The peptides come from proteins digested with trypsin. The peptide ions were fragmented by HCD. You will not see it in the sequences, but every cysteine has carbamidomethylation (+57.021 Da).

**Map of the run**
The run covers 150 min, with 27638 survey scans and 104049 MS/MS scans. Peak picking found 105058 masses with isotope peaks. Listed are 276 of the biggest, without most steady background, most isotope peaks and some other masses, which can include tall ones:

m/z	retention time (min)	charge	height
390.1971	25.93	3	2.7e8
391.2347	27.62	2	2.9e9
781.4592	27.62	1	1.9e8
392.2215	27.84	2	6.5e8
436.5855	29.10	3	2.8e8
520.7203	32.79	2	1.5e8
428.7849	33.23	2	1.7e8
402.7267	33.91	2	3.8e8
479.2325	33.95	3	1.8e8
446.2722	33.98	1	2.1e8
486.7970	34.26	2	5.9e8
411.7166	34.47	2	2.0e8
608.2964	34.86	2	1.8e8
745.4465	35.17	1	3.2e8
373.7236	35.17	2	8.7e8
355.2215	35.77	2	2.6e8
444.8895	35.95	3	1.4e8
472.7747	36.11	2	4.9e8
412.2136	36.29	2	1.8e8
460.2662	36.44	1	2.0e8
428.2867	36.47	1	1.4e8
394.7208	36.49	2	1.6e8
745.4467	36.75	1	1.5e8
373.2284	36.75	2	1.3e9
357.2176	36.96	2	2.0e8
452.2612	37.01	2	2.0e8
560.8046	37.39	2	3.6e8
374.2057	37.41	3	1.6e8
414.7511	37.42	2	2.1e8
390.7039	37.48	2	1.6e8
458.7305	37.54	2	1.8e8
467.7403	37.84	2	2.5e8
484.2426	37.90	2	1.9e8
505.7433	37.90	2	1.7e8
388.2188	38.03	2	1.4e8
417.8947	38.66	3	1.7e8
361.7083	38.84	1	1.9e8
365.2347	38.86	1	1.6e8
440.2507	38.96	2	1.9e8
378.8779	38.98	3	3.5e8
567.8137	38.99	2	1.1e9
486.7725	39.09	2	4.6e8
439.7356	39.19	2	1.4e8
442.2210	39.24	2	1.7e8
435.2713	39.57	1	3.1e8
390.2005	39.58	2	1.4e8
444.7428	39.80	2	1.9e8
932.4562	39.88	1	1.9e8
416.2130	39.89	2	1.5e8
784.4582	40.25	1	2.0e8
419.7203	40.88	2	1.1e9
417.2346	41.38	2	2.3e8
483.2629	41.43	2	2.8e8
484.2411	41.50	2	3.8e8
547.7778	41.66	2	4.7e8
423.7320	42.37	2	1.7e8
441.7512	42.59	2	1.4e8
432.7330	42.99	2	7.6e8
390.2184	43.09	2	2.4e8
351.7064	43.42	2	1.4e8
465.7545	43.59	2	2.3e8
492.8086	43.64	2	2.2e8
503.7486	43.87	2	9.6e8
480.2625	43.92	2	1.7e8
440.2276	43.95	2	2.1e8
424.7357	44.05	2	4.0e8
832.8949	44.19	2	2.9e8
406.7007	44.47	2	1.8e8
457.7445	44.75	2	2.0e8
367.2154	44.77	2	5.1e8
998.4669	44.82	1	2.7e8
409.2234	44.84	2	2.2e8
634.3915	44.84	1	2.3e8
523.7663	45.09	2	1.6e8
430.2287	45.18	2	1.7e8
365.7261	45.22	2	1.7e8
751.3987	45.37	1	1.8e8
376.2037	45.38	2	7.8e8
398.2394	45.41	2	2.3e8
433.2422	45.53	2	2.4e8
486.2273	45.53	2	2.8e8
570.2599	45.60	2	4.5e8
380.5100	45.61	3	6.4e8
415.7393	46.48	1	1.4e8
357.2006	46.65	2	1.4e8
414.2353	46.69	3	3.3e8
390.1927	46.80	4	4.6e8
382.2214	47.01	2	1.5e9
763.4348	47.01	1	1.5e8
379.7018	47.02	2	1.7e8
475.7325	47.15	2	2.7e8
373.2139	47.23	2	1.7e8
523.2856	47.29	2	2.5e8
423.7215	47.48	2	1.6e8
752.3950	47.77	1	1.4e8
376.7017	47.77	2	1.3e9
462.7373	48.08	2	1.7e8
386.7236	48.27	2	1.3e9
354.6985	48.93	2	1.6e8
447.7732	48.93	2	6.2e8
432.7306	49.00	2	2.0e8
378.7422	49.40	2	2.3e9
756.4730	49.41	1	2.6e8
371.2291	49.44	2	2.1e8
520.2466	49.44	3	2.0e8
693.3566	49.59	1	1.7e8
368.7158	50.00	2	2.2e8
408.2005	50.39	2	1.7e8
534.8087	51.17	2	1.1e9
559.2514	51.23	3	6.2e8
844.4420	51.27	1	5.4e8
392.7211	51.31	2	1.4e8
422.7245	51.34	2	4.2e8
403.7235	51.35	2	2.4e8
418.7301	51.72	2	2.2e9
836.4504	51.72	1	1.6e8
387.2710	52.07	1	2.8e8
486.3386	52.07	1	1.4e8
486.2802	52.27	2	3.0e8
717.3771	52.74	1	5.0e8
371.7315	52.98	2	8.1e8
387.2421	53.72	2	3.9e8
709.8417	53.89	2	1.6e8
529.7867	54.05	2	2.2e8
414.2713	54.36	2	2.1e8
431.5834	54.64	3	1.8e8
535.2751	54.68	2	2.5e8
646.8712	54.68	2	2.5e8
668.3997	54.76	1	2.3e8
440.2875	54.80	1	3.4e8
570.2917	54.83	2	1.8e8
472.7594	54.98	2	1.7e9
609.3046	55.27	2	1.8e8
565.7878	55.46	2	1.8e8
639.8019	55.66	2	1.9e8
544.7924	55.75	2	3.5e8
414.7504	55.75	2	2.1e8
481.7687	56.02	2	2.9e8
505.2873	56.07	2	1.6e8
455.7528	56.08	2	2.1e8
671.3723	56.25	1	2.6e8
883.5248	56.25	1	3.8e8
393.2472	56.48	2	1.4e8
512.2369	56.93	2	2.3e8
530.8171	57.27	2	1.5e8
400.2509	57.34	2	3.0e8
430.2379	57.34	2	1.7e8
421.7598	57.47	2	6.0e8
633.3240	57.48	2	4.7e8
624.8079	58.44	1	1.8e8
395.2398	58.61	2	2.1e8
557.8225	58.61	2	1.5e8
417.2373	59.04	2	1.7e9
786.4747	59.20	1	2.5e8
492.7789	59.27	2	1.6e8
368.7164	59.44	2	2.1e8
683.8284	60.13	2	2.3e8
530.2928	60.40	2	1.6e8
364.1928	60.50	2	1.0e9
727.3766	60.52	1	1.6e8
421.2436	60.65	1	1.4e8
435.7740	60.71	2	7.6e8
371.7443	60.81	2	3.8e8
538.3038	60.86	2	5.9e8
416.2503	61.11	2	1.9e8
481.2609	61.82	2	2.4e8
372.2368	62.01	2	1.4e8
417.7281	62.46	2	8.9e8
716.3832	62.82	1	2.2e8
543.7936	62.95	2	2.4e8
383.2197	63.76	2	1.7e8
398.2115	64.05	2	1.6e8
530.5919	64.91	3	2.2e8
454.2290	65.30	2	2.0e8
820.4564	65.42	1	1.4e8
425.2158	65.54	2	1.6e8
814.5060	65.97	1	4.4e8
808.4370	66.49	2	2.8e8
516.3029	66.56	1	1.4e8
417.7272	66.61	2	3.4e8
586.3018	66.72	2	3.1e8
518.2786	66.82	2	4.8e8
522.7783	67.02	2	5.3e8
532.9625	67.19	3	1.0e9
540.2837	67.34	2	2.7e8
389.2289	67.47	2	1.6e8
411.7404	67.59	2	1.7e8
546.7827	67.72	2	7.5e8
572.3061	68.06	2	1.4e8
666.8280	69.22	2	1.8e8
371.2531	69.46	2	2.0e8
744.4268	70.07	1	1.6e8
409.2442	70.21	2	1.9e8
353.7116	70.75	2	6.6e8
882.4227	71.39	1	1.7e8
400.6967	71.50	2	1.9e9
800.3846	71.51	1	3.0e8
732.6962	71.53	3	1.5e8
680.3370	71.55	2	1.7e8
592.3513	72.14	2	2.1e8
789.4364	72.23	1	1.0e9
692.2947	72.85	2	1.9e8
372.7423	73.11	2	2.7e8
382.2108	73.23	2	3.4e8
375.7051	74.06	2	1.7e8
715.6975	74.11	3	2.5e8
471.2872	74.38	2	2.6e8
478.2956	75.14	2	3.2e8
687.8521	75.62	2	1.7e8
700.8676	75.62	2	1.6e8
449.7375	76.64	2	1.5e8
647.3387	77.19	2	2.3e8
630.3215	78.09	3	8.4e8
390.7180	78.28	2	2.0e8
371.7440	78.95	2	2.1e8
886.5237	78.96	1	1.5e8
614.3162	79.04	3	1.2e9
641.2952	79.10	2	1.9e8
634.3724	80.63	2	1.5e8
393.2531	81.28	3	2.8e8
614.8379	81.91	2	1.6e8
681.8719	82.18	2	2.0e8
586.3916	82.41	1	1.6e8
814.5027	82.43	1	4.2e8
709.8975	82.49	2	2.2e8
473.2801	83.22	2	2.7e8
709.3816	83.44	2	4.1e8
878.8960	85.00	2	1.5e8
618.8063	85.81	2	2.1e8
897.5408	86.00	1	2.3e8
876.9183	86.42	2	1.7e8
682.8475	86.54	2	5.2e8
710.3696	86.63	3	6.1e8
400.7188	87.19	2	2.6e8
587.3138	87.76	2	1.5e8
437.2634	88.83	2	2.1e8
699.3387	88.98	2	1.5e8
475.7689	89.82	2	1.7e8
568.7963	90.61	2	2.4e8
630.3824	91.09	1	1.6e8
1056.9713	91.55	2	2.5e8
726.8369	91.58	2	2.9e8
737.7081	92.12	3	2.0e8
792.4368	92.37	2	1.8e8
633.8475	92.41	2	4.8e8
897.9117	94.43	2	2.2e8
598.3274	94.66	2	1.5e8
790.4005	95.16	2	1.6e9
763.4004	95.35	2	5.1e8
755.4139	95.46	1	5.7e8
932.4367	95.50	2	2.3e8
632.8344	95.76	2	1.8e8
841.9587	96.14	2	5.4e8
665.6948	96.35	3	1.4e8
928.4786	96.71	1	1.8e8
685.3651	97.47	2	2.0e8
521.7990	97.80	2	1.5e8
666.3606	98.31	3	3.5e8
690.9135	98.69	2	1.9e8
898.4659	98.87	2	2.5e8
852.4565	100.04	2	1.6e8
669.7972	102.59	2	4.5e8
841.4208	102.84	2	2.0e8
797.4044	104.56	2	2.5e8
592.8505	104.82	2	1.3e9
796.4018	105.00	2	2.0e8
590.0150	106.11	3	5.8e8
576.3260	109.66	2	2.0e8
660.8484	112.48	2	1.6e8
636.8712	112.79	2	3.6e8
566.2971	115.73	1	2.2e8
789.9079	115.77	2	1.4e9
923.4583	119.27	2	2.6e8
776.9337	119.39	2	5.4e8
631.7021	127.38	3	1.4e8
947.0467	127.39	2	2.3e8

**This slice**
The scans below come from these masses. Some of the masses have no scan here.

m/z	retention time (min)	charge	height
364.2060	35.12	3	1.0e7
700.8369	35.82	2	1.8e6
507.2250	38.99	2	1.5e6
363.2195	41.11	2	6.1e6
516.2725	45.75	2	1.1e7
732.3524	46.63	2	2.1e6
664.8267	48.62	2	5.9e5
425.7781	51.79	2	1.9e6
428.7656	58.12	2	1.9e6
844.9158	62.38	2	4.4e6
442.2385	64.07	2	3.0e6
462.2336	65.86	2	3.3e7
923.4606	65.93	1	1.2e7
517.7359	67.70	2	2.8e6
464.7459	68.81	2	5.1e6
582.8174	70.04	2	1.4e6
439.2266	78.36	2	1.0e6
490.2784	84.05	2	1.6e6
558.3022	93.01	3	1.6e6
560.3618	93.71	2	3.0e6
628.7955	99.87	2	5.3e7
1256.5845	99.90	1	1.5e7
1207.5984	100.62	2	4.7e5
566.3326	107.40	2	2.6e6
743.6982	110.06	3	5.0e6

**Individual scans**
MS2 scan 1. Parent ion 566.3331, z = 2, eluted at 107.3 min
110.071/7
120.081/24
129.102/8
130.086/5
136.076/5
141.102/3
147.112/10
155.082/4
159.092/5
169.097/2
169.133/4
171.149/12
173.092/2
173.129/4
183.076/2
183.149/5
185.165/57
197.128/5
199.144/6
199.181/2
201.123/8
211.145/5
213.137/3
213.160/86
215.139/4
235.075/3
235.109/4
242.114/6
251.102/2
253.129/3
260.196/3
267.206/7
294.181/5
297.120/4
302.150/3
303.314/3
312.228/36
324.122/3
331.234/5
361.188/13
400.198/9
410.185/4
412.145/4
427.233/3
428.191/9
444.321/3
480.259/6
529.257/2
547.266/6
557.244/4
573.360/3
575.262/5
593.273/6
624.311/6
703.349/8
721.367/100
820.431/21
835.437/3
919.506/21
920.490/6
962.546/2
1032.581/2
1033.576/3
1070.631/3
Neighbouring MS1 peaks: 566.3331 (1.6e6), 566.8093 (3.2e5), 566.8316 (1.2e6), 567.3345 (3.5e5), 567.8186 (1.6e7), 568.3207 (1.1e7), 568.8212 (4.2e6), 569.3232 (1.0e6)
Candidates:
1. VLVVPGSWFK (very high)
Ion assignments:
| m/z | ion |
|---|---|
| 147.112 | y1 |
| 294.181 | y2 |
| 480.259 | y3 |
| 624.311 | y5 |
| 721.367 | y6 |
| 361.188 | y6(2+) |
| 820.431 | y7 |
| 919.506 | y8 |
| 1032.581 | y9 |
| 213.160 | b2 |
| 312.228 | b3 |
| 129.102 | y1-H2O |
| 130.086 | y1-NH3 |
| 703.349 | y6-H2O |
| 185.165 | a2 |
| 155.082 | internal PG |
| 169.133 | internal VP-CO |
| 171.149 | internal VV-CO |
| 197.128 | internal VP |
| 199.144 | internal VV |
| 242.114 | internal PGS |
| 428.191 | internal PGSW |
| 575.262 | internal PGSWF |
| 120.081 | immonium F |
| 159.092 | immonium W |
| 1033.576 | y9 M+1 |

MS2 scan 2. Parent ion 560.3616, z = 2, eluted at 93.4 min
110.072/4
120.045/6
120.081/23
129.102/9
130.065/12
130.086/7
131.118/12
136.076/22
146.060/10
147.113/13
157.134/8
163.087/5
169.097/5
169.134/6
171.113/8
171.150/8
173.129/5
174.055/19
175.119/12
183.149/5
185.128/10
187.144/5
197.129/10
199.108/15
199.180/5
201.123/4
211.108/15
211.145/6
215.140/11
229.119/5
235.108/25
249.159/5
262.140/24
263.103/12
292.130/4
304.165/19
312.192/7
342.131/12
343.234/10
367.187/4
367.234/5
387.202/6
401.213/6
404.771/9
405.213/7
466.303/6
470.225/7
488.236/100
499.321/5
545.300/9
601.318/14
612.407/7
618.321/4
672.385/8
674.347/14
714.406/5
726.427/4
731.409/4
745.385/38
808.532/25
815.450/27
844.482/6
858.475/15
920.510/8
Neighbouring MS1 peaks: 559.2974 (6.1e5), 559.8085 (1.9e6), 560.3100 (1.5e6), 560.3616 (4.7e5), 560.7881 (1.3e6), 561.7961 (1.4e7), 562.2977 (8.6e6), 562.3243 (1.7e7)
Candidates:
1. TPLPVIGVPVK (high)
Ion assignments:
| m/z | ion |
|---|---|
| 147.113 | y1 |
| 343.234 | y3 |
| 499.321 | y5 |
| 612.407 | y6 |
| 808.532 | y8 |
| 404.771 | y8(2+) |
| 199.108 | b2 |
| 312.192 | b3 |
| 129.102 | y1-H2O |
| 130.086 | y1-NH3 |
| 171.113 | a2 |

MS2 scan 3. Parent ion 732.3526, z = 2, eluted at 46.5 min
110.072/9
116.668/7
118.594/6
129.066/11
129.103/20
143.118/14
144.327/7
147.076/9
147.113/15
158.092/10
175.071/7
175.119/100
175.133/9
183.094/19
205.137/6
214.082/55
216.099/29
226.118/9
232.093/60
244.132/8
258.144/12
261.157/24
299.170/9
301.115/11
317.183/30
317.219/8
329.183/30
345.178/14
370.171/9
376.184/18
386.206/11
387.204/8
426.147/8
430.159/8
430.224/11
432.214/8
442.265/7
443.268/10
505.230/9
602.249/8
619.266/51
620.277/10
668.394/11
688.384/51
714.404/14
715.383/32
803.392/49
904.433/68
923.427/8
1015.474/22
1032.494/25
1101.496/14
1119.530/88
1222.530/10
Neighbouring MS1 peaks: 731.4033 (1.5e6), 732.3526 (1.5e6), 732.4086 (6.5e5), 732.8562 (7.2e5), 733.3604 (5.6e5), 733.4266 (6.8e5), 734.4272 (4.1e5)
Candidates:
1. SSGLSQTAINEDNK (very high)
Ion assignments:
| m/z | ion |
|---|---|
| 147.113 | y1 |
| 261.157 | y2 |
| 376.184 | y3 |
| 505.230 | y4 |
| 619.266 | y5 |
| 803.392 | y7 |
| 904.433 | y8 |
| 1032.494 | y9 |
| 1119.530 | y10 |
| 175.071 | b2 |
| 232.093 | b3 |
| 345.178 | b4 |
| 432.214 | b5 |
| 129.103 | y1-H2O |
| 244.132 | y2-NH3 |
| 602.249 | y5-NH3 |
| 1015.474 | y9-NH3 |
| 214.082 | b3-H2O |
| 147.076 | a2 |
| 317.183 | a4 |
| 216.099 | internal SQ |
| 258.144 | internal SGL |
| 299.170 | internal AIN |
| 329.183 | internal LSQ |
| 386.206 | internal GLSQ |

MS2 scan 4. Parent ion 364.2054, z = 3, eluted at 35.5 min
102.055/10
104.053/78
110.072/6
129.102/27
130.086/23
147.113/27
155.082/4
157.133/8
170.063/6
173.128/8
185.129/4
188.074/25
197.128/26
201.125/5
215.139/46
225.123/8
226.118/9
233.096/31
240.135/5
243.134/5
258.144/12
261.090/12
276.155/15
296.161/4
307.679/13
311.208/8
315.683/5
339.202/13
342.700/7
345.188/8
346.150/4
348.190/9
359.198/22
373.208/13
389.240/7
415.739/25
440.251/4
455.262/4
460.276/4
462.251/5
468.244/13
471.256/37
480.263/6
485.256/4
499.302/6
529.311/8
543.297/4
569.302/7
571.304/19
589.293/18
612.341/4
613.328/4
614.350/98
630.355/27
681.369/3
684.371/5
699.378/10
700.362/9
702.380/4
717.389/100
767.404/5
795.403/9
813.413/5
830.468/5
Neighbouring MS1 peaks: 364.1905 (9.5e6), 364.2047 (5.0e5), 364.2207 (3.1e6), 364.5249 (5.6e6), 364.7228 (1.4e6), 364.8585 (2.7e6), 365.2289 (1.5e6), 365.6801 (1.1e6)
Candidates:
1. ATTVSEIIEK (very low)
2. KETETKINK (very low)
Ion assignments (best match):
| m/z | ion |
|---|---|
| 147.113 | y1 |
| 276.155 | y2 |
| 389.240 | y3 |
| 373.208 | b4 |
| 129.102 | y1-H2O |
| 130.086 | y1-NH3 |
| 258.144 | y2-H2O |
| 155.082 | b2-H2O |
| 102.055 | immonium E |
Likely also present: MELSTRPEK (3+, m/z 364.19): b2 261.090, y4 529.311, y5 630.355, y6 717.389, y7 830.468

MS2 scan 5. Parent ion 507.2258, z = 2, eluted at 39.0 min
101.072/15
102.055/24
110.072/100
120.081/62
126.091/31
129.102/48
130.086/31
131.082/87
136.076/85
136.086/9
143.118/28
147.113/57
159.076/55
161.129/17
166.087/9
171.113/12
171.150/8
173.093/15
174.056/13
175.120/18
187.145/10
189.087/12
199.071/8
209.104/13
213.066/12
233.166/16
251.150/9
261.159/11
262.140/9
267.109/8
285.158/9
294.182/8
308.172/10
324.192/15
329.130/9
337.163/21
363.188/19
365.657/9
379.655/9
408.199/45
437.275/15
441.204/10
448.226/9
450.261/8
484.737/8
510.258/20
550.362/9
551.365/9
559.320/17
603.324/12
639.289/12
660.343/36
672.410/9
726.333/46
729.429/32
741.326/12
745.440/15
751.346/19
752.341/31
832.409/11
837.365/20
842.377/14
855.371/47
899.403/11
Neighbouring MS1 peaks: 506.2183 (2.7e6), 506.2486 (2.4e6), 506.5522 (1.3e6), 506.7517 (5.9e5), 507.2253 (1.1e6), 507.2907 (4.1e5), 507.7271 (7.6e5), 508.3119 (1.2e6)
Candidates:
1. SAESEFTDK (very high)
Ion assignments:
| m/z | ion |
|---|---|
| 147.113 | y1 |
| 262.140 | y2 |
| 363.188 | y3 |
| 510.258 | y4 |
| 726.333 | y6 |
| 855.371 | y7 |
| 159.076 | b2 |
| 129.102 | y1-H2O |
| 130.086 | y1-NH3 |
| 837.365 | y7-H2O |
| 131.082 | a2 |
| 102.055 | immonium E |
| 120.081 | immonium F |

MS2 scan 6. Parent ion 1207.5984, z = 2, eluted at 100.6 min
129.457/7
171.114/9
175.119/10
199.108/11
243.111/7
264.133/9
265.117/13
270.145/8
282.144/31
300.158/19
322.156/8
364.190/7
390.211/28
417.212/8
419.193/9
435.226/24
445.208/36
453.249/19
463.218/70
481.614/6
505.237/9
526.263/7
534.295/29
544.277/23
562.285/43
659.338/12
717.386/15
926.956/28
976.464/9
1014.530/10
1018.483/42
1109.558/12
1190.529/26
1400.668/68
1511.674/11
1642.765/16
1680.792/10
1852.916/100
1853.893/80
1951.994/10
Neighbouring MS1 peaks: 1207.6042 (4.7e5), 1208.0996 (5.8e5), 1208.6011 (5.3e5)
Candidates:
1. PTTYVPINQPIGDGEDVIDTNR (very high)
Ion assignments:
| m/z | ion |
|---|---|
| 175.119 | y1 |
| 390.211 | y3 |
| 505.237 | y4 |
| 717.386 | y6 |
| 1018.483 | y9 |
| 1190.529 | y11 |
| 1400.668 | y13 |
| 1642.765 | y15 |
| 1852.916 | y17 |
| 926.956 | y17(2+) |
| 1951.994 | y18 |
| 199.108 | b2 |
| 300.158 | b3 |
| 463.218 | b4 |
| 562.285 | b5 |
| 659.338 | b6 |
| 1014.530 | b9 |
| 282.144 | b3-H2O |
| 445.208 | b4-H2O |
| 544.277 | b5-H2O |
| 1680.792 | b16-NH3 |
| 171.114 | a2 |
| 435.226 | a4 |
| 534.295 | a5 |
| 243.111 | internal NQ |
| 265.117 | internal TY |
| 453.249 | internal PINQ |

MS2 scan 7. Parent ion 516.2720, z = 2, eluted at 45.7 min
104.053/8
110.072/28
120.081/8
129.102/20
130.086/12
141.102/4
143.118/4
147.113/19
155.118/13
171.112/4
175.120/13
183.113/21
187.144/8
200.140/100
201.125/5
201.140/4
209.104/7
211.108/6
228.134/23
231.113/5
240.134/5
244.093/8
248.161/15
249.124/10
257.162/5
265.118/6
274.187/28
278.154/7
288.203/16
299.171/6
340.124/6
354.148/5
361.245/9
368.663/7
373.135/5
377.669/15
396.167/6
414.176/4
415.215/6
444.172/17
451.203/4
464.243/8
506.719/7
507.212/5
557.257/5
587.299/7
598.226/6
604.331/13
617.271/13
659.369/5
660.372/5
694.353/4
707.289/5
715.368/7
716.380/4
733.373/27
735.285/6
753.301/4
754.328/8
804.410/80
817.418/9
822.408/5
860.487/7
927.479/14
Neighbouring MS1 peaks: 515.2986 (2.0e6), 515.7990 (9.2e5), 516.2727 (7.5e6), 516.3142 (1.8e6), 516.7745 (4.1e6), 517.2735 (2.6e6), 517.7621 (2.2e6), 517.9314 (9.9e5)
Candidates:
1. NLAENEITK (very high)
Ion assignments:
| m/z | ion |
|---|---|
| 147.113 | y1 |
| 248.161 | y2 |
| 361.245 | y3 |
| 604.331 | y5 |
| 733.373 | y6 |
| 804.410 | y7 |
| 228.134 | b2 |
| 299.171 | b3 |
| 129.102 | y1-H2O |
| 130.086 | y1-NH3 |
| 587.299 | y5-NH3 |
| 715.368 | y6-H2O |
| 211.108 | b2-NH3 |
| 200.140 | a2 |
| 244.093 | internal EN |
| 373.135 | internal ENE |
| 444.172 | internal AENE |
| 201.140 | a2 M+1 |

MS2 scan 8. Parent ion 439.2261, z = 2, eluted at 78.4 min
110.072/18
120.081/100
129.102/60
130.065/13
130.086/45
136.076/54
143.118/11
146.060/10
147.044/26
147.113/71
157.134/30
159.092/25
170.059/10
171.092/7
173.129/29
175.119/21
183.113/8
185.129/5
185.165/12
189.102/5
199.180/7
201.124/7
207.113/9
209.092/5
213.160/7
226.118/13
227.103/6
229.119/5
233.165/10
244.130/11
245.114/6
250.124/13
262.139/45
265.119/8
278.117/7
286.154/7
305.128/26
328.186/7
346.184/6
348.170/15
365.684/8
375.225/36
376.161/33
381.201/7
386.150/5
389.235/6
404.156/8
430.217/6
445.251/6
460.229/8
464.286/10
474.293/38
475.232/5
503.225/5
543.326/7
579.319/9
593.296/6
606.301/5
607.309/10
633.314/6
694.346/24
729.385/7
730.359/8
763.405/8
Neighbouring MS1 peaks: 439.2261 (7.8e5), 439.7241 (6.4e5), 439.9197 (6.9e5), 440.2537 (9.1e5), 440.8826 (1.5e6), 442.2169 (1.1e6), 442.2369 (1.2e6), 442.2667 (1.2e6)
Candidates:
1. KDCVEVK (moderate)
Ion assignments:
| m/z | ion |
|---|---|
| 147.113 | y1 |
| 375.225 | y3 |
| 474.293 | y4 |
| 244.130 | b2 |
| 404.156 | b3 |
| 503.225 | b4 |
| 129.102 | y1-H2O |
| 130.086 | y1-NH3 |
| 226.118 | b2-H2O |
| 227.103 | b2-NH3 |
| 386.150 | b3-H2O |
| 376.161 | a3 |
| 475.232 | a4 |
| 430.217 | p-H2O(2+) |
| 328.186 | internal VEV |

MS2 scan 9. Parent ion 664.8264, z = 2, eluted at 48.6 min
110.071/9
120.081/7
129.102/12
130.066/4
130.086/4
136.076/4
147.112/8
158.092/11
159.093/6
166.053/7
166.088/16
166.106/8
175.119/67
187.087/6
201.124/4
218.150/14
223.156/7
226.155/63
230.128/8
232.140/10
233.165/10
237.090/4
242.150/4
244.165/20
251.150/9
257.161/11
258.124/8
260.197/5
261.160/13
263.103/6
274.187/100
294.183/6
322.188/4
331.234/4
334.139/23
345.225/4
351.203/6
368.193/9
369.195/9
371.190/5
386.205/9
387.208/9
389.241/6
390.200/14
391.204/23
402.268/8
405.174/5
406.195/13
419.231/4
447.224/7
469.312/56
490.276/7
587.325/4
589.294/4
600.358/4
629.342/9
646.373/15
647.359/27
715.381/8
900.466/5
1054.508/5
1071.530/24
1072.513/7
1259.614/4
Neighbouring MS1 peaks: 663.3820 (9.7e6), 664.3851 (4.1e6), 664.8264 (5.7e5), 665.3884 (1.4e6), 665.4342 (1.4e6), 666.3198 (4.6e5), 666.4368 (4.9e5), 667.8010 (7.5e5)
Candidates:
1. AWGNGQQNQLGR (very high)
Ion assignments:
| m/z | ion |
|---|---|
| 175.119 | y1 |
| 232.140 | y2 |
| 345.225 | y3 |
| 587.325 | y5 |
| 715.381 | y6 |
| 900.466 | y8 |
| 1071.530 | y10 |
| 258.124 | b2 |
| 158.092 | y1-NH3 |
| 1054.508 | y10-NH3 |
| 230.128 | a2 |
| 159.093 | immonium W |

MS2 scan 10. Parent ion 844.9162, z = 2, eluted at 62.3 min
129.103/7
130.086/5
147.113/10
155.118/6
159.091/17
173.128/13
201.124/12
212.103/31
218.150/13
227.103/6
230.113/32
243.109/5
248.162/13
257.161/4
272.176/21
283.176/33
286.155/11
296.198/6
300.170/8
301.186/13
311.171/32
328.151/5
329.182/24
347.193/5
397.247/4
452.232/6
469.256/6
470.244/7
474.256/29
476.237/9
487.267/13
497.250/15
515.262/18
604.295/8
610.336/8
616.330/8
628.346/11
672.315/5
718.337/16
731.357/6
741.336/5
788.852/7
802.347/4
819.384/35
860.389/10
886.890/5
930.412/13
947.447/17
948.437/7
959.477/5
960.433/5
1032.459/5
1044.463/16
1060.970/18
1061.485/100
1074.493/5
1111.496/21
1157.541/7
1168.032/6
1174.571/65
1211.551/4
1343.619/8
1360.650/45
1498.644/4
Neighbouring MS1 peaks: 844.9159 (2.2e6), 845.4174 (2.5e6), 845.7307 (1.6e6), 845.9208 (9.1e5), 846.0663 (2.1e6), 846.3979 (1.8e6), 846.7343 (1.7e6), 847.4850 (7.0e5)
Candidates:
1. AGTVWINQTNQEEAK (very high)
Ion assignments:
| m/z | ion |
|---|---|
| 147.113 | y1 |
| 218.150 | y2 |
| 347.193 | y3 |
| 476.237 | y4 |
| 604.295 | y5 |
| 718.337 | y6 |
| 819.384 | y7 |
| 947.447 | y8 |
| 1061.485 | y9 |
| 1174.571 | y10 |
| 1360.650 | y11 |
| 230.113 | b3 |
| 329.182 | b4 |
| 515.262 | b5 |
| 628.346 | b6 |
| 129.103 | y1-H2O |
| 130.086 | y1-NH3 |
| 201.124 | y2-NH3 |
| 930.412 | y8-NH3 |
| 1044.463 | y9-NH3 |
| 1157.541 | y10-NH3 |
| 1343.619 | y11-NH3 |
| 672.315 | y11-NH3(2+) |
| 212.103 | b3-H2O |
| 311.171 | b4-H2O |
| 497.250 | b5-H2O |
| 610.336 | b6-H2O |
| 301.186 | a4 |
| 487.267 | a5 |
| 243.109 | internal NQ |
| 272.176 | internal WI-CO |
| 286.155 | internal VW |
| 300.170 | internal WI |
| 159.091 | immonium W |

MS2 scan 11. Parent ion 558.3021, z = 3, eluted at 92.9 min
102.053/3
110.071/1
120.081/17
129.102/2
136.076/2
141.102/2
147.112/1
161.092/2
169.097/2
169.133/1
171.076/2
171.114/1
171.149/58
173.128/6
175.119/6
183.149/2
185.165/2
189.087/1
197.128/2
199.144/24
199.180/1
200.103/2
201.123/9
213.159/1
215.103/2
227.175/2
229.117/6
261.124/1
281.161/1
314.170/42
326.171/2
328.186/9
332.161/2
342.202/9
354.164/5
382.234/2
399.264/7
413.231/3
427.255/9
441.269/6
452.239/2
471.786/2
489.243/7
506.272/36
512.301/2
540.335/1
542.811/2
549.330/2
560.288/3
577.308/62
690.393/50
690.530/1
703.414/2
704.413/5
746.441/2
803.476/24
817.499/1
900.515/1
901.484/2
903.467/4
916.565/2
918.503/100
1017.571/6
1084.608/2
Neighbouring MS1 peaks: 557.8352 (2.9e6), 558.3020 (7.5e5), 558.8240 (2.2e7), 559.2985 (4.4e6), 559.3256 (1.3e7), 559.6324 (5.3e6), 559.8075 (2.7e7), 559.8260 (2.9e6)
Candidates: unknown

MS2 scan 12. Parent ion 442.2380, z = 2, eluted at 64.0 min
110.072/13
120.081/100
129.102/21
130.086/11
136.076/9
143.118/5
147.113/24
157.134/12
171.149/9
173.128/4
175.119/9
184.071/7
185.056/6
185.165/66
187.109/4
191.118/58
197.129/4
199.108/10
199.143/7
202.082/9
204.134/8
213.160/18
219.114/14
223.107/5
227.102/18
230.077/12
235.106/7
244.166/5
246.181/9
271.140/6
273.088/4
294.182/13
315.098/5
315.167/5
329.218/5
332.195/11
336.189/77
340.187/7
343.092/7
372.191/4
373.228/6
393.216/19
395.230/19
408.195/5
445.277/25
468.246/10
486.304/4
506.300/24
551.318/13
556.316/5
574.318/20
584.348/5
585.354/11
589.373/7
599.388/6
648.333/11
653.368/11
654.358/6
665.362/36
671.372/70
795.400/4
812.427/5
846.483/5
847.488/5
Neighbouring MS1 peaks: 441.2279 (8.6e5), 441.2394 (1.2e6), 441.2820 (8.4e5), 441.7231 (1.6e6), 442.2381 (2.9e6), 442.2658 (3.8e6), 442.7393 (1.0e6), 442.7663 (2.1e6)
Candidates:
1. AFNGVTFK (very high)
Ion assignments:
| m/z | ion |
|---|---|
| 147.113 | y1 |
| 294.182 | y2 |
| 395.230 | y3 |
| 551.318 | y5 |
| 665.362 | y6 |
| 812.427 | y7 |
| 219.114 | b2 |
| 129.102 | y1-H2O |
| 130.086 | y1-NH3 |
| 648.333 | y6-NH3 |
| 795.400 | y7-NH3 |
| 191.118 | a2 |
| 271.140 | internal NGV |
| 372.191 | internal NGVT |
| 120.081 | immonium F |

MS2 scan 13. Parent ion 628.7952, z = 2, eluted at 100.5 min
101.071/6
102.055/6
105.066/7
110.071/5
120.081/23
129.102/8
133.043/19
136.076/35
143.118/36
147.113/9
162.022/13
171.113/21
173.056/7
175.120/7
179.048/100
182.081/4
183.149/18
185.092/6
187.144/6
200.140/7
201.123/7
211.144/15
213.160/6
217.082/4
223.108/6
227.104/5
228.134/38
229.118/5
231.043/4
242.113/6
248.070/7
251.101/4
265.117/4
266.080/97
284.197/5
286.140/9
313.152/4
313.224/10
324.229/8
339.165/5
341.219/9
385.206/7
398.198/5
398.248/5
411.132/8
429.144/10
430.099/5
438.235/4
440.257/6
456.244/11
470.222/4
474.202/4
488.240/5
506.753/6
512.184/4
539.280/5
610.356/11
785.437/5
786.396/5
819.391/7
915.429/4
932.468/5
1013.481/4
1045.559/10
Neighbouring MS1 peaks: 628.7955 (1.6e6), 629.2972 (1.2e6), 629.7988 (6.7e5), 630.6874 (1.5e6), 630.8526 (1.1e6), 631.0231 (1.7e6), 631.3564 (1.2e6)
Candidates:
1. AVGIDLGTTYSC (very high)
Ion assignments:
| m/z | ion |
|---|---|
| 179.048 | y1 |
| 266.080 | y2 |
| 429.144 | y3 |
| 171.113 | b2 |
| 228.134 | b3 |
| 341.219 | b4 |
| 456.244 | b5 |
| 248.070 | y2-H2O |
| 411.132 | y3-H2O |
| 512.184 | y4-H2O |
| 438.235 | b5-H2O |
| 143.118 | a2 |
| 200.140 | a3 |
| 313.224 | a4 |
| 201.123 | internal ID-CO |
| 223.108 | internal YS-CO |
| 229.118 | internal ID |
| 251.101 | internal YS |
| 265.117 | internal TY |
| 286.140 | internal GID |
| 385.206 | internal VGID |
| 133.043 | immonium C(cam) |
| 136.076 | immonium Y |

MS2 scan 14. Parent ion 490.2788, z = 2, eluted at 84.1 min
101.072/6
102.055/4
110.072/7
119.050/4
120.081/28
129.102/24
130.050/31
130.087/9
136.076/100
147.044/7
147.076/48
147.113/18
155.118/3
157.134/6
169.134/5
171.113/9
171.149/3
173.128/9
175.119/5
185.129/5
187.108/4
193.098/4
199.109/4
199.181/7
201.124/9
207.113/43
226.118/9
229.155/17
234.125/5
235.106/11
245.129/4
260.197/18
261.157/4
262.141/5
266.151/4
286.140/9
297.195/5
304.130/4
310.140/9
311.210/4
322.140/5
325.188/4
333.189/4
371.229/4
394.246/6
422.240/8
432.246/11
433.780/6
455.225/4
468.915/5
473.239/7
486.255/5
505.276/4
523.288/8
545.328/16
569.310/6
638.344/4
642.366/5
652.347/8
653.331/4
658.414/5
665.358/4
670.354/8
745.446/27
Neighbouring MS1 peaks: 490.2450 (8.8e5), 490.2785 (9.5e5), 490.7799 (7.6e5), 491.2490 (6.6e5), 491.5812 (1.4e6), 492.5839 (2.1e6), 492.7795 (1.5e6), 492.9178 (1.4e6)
Candidates:
1. AYSILGDIK (very high)
Ion assignments:
| m/z | ion |
|---|---|
| 147.113 | y1 |
| 260.197 | y2 |
| 432.246 | y4 |
| 545.328 | y5 |
| 658.414 | y6 |
| 745.446 | y7 |
| 235.106 | b2 |
| 322.140 | b3 |
| 129.102 | y1-H2O |
| 130.087 | y1-NH3 |
| 304.130 | b3-H2O |
| 207.113 | a2 |
| 286.140 | internal LGD |
| 371.229 | internal SILG |
| 136.076 | immonium Y |

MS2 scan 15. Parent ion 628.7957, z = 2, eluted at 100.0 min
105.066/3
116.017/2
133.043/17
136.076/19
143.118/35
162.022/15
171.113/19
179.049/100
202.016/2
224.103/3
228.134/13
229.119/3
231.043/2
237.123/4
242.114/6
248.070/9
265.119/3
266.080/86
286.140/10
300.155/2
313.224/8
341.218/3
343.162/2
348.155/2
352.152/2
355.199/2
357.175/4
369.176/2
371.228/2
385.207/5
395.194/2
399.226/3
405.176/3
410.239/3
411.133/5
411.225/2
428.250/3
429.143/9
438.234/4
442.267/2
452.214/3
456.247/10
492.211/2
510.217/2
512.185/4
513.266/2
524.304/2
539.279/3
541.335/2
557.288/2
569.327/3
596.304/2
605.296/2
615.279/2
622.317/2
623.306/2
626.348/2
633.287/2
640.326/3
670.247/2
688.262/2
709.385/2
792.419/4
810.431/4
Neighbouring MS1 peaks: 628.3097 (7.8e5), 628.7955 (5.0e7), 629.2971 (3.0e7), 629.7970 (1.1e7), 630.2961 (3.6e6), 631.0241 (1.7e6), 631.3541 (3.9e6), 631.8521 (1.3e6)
The same precursor as scan 13. Shared peaks include that scan's b2, b3, b4, b5, y1, y2 and y3.
Candidates:
1. AVGIDLGTTYSC (very high)
Ion assignments:
| m/z | ion |
|---|---|
| 179.049 | y1 |
| 266.080 | y2 |
| 429.143 | y3 |
| 688.262 | y6 |
| 171.113 | b2 |
| 228.134 | b3 |
| 341.218 | b4 |
| 456.247 | b5 |
| 569.327 | b6 |
| 626.348 | b7 |
| 248.070 | y2-H2O |
| 411.133 | y3-H2O |
| 512.185 | y4-H2O |
| 670.247 | y6-H2O |
| 438.234 | b5-H2O |
| 709.385 | b8-H2O |
| 810.431 | b9-H2O |
| 143.118 | a2 |
| 313.224 | a4 |
| 428.250 | a5 |
| 541.335 | a6 |
| 229.119 | internal ID |
| 237.123 | internal TY-CO |
| 265.119 | internal TY |
| 286.140 | internal GID |
| 352.152 | internal TYS |
| 385.207 | internal VGID |
| 399.226 | internal GIDL |
| 133.043 | immonium C(cam) |
| 136.076 | immonium Y |

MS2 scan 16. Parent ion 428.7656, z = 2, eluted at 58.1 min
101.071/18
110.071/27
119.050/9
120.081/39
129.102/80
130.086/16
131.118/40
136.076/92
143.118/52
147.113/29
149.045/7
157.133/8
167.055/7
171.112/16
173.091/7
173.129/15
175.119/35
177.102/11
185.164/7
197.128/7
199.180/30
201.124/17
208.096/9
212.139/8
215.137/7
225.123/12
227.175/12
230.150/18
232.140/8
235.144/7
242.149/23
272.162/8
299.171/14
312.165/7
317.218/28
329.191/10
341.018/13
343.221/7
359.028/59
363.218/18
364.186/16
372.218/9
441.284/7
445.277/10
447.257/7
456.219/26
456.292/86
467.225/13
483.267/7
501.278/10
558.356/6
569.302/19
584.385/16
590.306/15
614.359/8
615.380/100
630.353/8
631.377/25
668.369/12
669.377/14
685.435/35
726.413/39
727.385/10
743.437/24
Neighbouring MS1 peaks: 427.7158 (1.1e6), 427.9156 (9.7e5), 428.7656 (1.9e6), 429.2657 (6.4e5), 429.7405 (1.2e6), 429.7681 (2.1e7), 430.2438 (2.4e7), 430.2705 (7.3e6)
Candidates:
1. LQGLQGLK (high)
Ion assignments:
| m/z | ion |
|---|---|
| 147.113 | y1 |
| 317.218 | y3 |
| 445.277 | y4 |
| 558.356 | y5 |
| 615.380 | y6 |
| 743.437 | y7 |
| 372.218 | y7(2+) |
| 242.149 | b2 |
| 299.171 | b3 |
| 129.102 | y1-H2O |
| 130.086 | y1-NH3 |
| 726.413 | y7-NH3 |
| 225.123 | b2-NH3 |
| 101.071 | immonium Q |
Likely also present: SRPDIVIATPGR (3+, m/z 427.91): y1 175.119, y2 232.140, y3 329.191, b4 456.219, y5 501.278, b5 569.302, y6 614.359, b6 668.369

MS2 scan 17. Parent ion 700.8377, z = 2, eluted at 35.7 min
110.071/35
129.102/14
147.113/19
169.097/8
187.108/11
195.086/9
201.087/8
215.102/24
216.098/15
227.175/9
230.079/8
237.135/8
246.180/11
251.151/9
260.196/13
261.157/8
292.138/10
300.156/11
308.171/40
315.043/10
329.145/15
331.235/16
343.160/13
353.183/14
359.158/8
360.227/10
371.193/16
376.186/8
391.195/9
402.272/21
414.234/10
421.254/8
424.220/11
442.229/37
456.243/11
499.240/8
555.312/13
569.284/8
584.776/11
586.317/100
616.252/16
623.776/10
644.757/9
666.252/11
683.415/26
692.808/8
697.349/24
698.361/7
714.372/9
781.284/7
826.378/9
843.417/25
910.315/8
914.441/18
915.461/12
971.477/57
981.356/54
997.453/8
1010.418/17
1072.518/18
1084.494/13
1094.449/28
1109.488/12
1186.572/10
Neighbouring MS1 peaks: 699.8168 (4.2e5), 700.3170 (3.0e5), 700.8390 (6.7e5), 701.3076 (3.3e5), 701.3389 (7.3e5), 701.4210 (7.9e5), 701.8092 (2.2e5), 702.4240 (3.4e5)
Candidates: no confident match
Part of the spectrum fits: IGHLAEDCDSER (2+, m/z 701.31): b3 308.171, y3 391.195, b4 421.254, y5 666.252, y7 910.315, y8 981.356, y9 1094.449

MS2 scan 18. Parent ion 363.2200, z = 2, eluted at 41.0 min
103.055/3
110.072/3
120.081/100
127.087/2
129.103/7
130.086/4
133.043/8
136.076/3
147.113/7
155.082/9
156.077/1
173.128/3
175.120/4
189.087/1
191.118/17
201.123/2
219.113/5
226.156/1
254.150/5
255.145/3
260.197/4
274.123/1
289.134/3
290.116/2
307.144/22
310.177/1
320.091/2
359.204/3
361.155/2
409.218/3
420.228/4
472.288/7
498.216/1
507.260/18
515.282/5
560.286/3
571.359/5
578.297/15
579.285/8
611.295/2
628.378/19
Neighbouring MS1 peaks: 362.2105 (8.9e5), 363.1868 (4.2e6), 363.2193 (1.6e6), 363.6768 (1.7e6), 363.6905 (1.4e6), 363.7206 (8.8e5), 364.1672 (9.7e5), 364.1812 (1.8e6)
Candidates:
1. PGVLSPR (very high)
Ion assignments:
| m/z | ion |
|---|---|
| 175.120 | y1 |
| 359.204 | y3 |
| 472.288 | y4 |
| 571.359 | y5 |
| 628.378 | y6 |
| 155.082 | b2 |
| 254.150 | b3 |
| 255.145 | y2-NH3 |
| 127.087 | a2 |
| 226.156 | a3 |

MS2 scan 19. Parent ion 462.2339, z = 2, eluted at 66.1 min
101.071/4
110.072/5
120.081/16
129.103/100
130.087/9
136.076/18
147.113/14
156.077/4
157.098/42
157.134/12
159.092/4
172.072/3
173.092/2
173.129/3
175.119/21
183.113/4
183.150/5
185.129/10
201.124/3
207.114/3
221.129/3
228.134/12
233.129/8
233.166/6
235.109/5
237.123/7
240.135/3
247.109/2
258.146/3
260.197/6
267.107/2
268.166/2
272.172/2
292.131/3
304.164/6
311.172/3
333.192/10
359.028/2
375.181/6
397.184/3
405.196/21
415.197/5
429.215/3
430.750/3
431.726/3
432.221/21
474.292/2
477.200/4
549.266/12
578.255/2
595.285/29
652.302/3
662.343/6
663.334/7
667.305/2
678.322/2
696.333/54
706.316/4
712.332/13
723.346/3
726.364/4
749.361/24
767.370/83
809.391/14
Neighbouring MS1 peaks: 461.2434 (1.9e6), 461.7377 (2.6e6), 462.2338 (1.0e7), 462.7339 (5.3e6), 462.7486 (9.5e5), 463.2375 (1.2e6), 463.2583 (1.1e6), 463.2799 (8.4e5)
Candidates:
1. [Carbamyl]-IATYQER (high)
Ion assignments:
| m/z | ion |
|---|---|
| 175.119 | y1 |
| 304.164 | y2 |
| 432.221 | y3 |
| 595.285 | y4 |
| 696.333 | y5 |
| 767.370 | y6 |
| 157.098 | b1 |
| 228.134 | b2 |
| 415.197 | y3-NH3 |
| 578.255 | y4-NH3 |
| 678.322 | y5-H2O |
| 375.181 | y6-H2O(2+) |
| 311.172 | b3-H2O |
| 129.103 | a1 |
| 173.092 | internal AT |
| 292.131 | internal YQ |
| 101.071 | immonium Q |
| 136.076 | immonium Y |

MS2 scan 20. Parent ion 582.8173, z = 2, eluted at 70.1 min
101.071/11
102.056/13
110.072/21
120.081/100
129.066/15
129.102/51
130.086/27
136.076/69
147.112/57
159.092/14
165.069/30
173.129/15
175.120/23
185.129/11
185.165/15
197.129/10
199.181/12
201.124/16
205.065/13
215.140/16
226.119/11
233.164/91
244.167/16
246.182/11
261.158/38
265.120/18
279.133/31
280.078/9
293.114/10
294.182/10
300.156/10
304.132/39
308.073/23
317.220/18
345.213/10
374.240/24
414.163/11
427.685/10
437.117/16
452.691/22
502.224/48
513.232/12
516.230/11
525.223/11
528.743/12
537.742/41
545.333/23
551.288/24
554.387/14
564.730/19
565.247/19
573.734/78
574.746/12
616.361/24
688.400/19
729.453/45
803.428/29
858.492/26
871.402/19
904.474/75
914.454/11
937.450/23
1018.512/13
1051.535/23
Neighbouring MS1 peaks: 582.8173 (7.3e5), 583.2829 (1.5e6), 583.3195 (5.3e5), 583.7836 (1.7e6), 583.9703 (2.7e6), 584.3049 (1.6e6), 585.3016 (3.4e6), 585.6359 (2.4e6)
Candidates:
1. IFTDNTVLNK (very high)
Ion assignments:
| m/z | ion |
|---|---|
| 147.112 | y1 |
| 374.240 | y3 |
| 688.400 | y6 |
| 803.428 | y7 |
| 1051.535 | y9 |
| 261.158 | b2 |
| 904.474 | b8 |
| 1018.512 | b9 |
| 129.102 | y1-H2O |
| 130.086 | y1-NH3 |
| 233.164 | a2 |
| 120.081 | immonium F |

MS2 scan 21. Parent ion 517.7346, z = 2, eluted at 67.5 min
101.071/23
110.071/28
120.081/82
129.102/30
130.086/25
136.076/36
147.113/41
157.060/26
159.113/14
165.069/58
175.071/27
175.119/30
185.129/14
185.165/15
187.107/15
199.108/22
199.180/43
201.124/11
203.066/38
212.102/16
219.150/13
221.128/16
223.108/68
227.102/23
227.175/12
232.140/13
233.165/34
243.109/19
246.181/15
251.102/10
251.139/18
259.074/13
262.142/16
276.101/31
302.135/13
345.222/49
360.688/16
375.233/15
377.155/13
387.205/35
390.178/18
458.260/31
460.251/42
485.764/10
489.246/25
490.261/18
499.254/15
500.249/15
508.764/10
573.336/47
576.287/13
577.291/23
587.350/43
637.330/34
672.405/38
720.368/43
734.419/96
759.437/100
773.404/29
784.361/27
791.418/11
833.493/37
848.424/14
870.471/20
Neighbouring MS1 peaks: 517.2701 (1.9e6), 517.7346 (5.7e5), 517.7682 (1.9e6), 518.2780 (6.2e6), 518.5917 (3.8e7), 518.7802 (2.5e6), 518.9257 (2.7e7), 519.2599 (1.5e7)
Candidates:
1. SYM[Oxidation]FDSLR (moderate)
Ion assignments:
| m/z | ion |
|---|---|
| 175.119 | y1 |
| 375.233 | y3 |
| 490.261 | y4 |
| 637.330 | y5 |
| 784.361 | y6 |
| 251.102 | b2 |
| 720.368 | y6-CH4SO |
| 223.108 | a2 |
| 120.081 | immonium F |
| 136.076 | immonium Y |

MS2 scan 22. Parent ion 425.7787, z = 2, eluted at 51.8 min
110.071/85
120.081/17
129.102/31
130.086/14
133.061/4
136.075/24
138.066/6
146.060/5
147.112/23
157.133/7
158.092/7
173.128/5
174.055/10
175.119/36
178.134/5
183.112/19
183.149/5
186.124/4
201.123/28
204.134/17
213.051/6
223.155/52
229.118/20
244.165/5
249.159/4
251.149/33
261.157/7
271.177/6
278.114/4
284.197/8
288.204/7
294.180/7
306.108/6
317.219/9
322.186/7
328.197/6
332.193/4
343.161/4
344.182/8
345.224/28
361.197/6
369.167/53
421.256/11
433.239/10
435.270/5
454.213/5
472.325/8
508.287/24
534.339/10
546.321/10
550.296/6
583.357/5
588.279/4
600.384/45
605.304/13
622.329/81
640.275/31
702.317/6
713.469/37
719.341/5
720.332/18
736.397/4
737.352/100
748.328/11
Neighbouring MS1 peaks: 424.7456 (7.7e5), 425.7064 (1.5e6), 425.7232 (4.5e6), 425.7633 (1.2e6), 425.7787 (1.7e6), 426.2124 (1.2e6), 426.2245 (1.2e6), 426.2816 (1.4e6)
Candidates:
1. HIAVILGK (high)
Ion assignments:
| m/z | ion |
|---|---|
| 147.112 | y1 |
| 204.134 | y2 |
| 317.219 | y3 |
| 251.149 | b2 |
| 322.186 | b3 |
| 421.256 | b4 |
| 534.339 | b5 |
| 129.102 | y1-H2O |
| 130.086 | y1-NH3 |
| 186.124 | y2-H2O |
| 223.155 | a2 |
| 284.197 | internal IAV |
| 110.071 | immonium H |

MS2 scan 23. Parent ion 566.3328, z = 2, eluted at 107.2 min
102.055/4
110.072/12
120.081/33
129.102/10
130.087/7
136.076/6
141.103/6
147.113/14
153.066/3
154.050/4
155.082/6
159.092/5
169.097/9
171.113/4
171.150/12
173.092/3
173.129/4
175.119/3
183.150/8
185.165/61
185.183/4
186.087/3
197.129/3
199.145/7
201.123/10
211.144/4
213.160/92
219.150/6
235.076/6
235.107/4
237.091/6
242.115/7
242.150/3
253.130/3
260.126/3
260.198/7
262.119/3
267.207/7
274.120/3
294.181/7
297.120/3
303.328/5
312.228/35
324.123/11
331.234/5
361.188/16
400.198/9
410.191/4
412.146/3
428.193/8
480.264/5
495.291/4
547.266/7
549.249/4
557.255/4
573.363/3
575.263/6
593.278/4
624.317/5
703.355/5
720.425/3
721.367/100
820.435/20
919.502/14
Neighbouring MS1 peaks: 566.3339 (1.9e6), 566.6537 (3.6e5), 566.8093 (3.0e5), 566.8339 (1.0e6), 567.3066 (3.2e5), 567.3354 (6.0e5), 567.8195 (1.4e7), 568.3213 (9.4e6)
Same precursor as scan 1 and at about the same time. Recurring here: scan 1's y1, y2, y3, y5, y6, y6(2+), y7 and y8.
Candidates:
1. VLVVPGSWFK (very high)
Ion assignments:
| m/z | ion |
|---|---|
| 147.113 | y1 |
| 294.181 | y2 |
| 480.264 | y3 |
| 624.317 | y5 |
| 721.367 | y6 |
| 361.188 | y6(2+) |
| 820.435 | y7 |
| 919.502 | y8 |
| 213.160 | b2 |
| 312.228 | b3 |
| 129.102 | y1-H2O |
| 130.087 | y1-NH3 |
| 703.355 | y6-H2O |
| 185.165 | a2 |
| 155.082 | internal PG |
| 171.150 | internal VV-CO |
| 197.129 | internal VP |
| 199.145 | internal VV |
| 242.115 | internal PGS |
| 274.120 | internal SW |
| 428.193 | internal PGSW |
| 575.263 | internal PGSWF |
| 120.081 | immonium F |
| 159.092 | immonium W |

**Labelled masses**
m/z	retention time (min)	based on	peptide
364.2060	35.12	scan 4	ATTVSEIIEK (only a guess)
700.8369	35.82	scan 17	unlabelled
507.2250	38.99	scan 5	SAESEFTDK
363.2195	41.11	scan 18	PGVLSPR
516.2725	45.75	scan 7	NLAENEITK
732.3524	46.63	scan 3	SSGLSQTAINEDNK
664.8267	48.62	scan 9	AWGNGQQNQLGR
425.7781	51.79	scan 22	HIAVILGK
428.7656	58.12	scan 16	LQGLQGLK
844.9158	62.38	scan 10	AGTVWINQTNQEEAK
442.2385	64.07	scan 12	AFNGVTFK
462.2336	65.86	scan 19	[Carbamyl]-IATYQER
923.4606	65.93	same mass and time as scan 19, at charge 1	[Carbamyl]-IATYQER
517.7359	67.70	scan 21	SYM[Oxidation]FDSLR (uncertain)
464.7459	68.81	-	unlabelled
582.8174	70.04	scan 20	IFTDNTVLNK
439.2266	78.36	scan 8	KDCVEVK (uncertain)
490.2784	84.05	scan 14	AYSILGDIK
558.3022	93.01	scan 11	unlabelled
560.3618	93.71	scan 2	TPLPVIGVPVK
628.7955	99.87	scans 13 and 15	AVGIDLGTTYSC
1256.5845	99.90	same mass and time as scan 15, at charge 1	AVGIDLGTTYSC
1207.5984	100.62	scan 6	PTTYVPINQPIGDGEDVIDTNR
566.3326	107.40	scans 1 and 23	VLVVPGSWFK
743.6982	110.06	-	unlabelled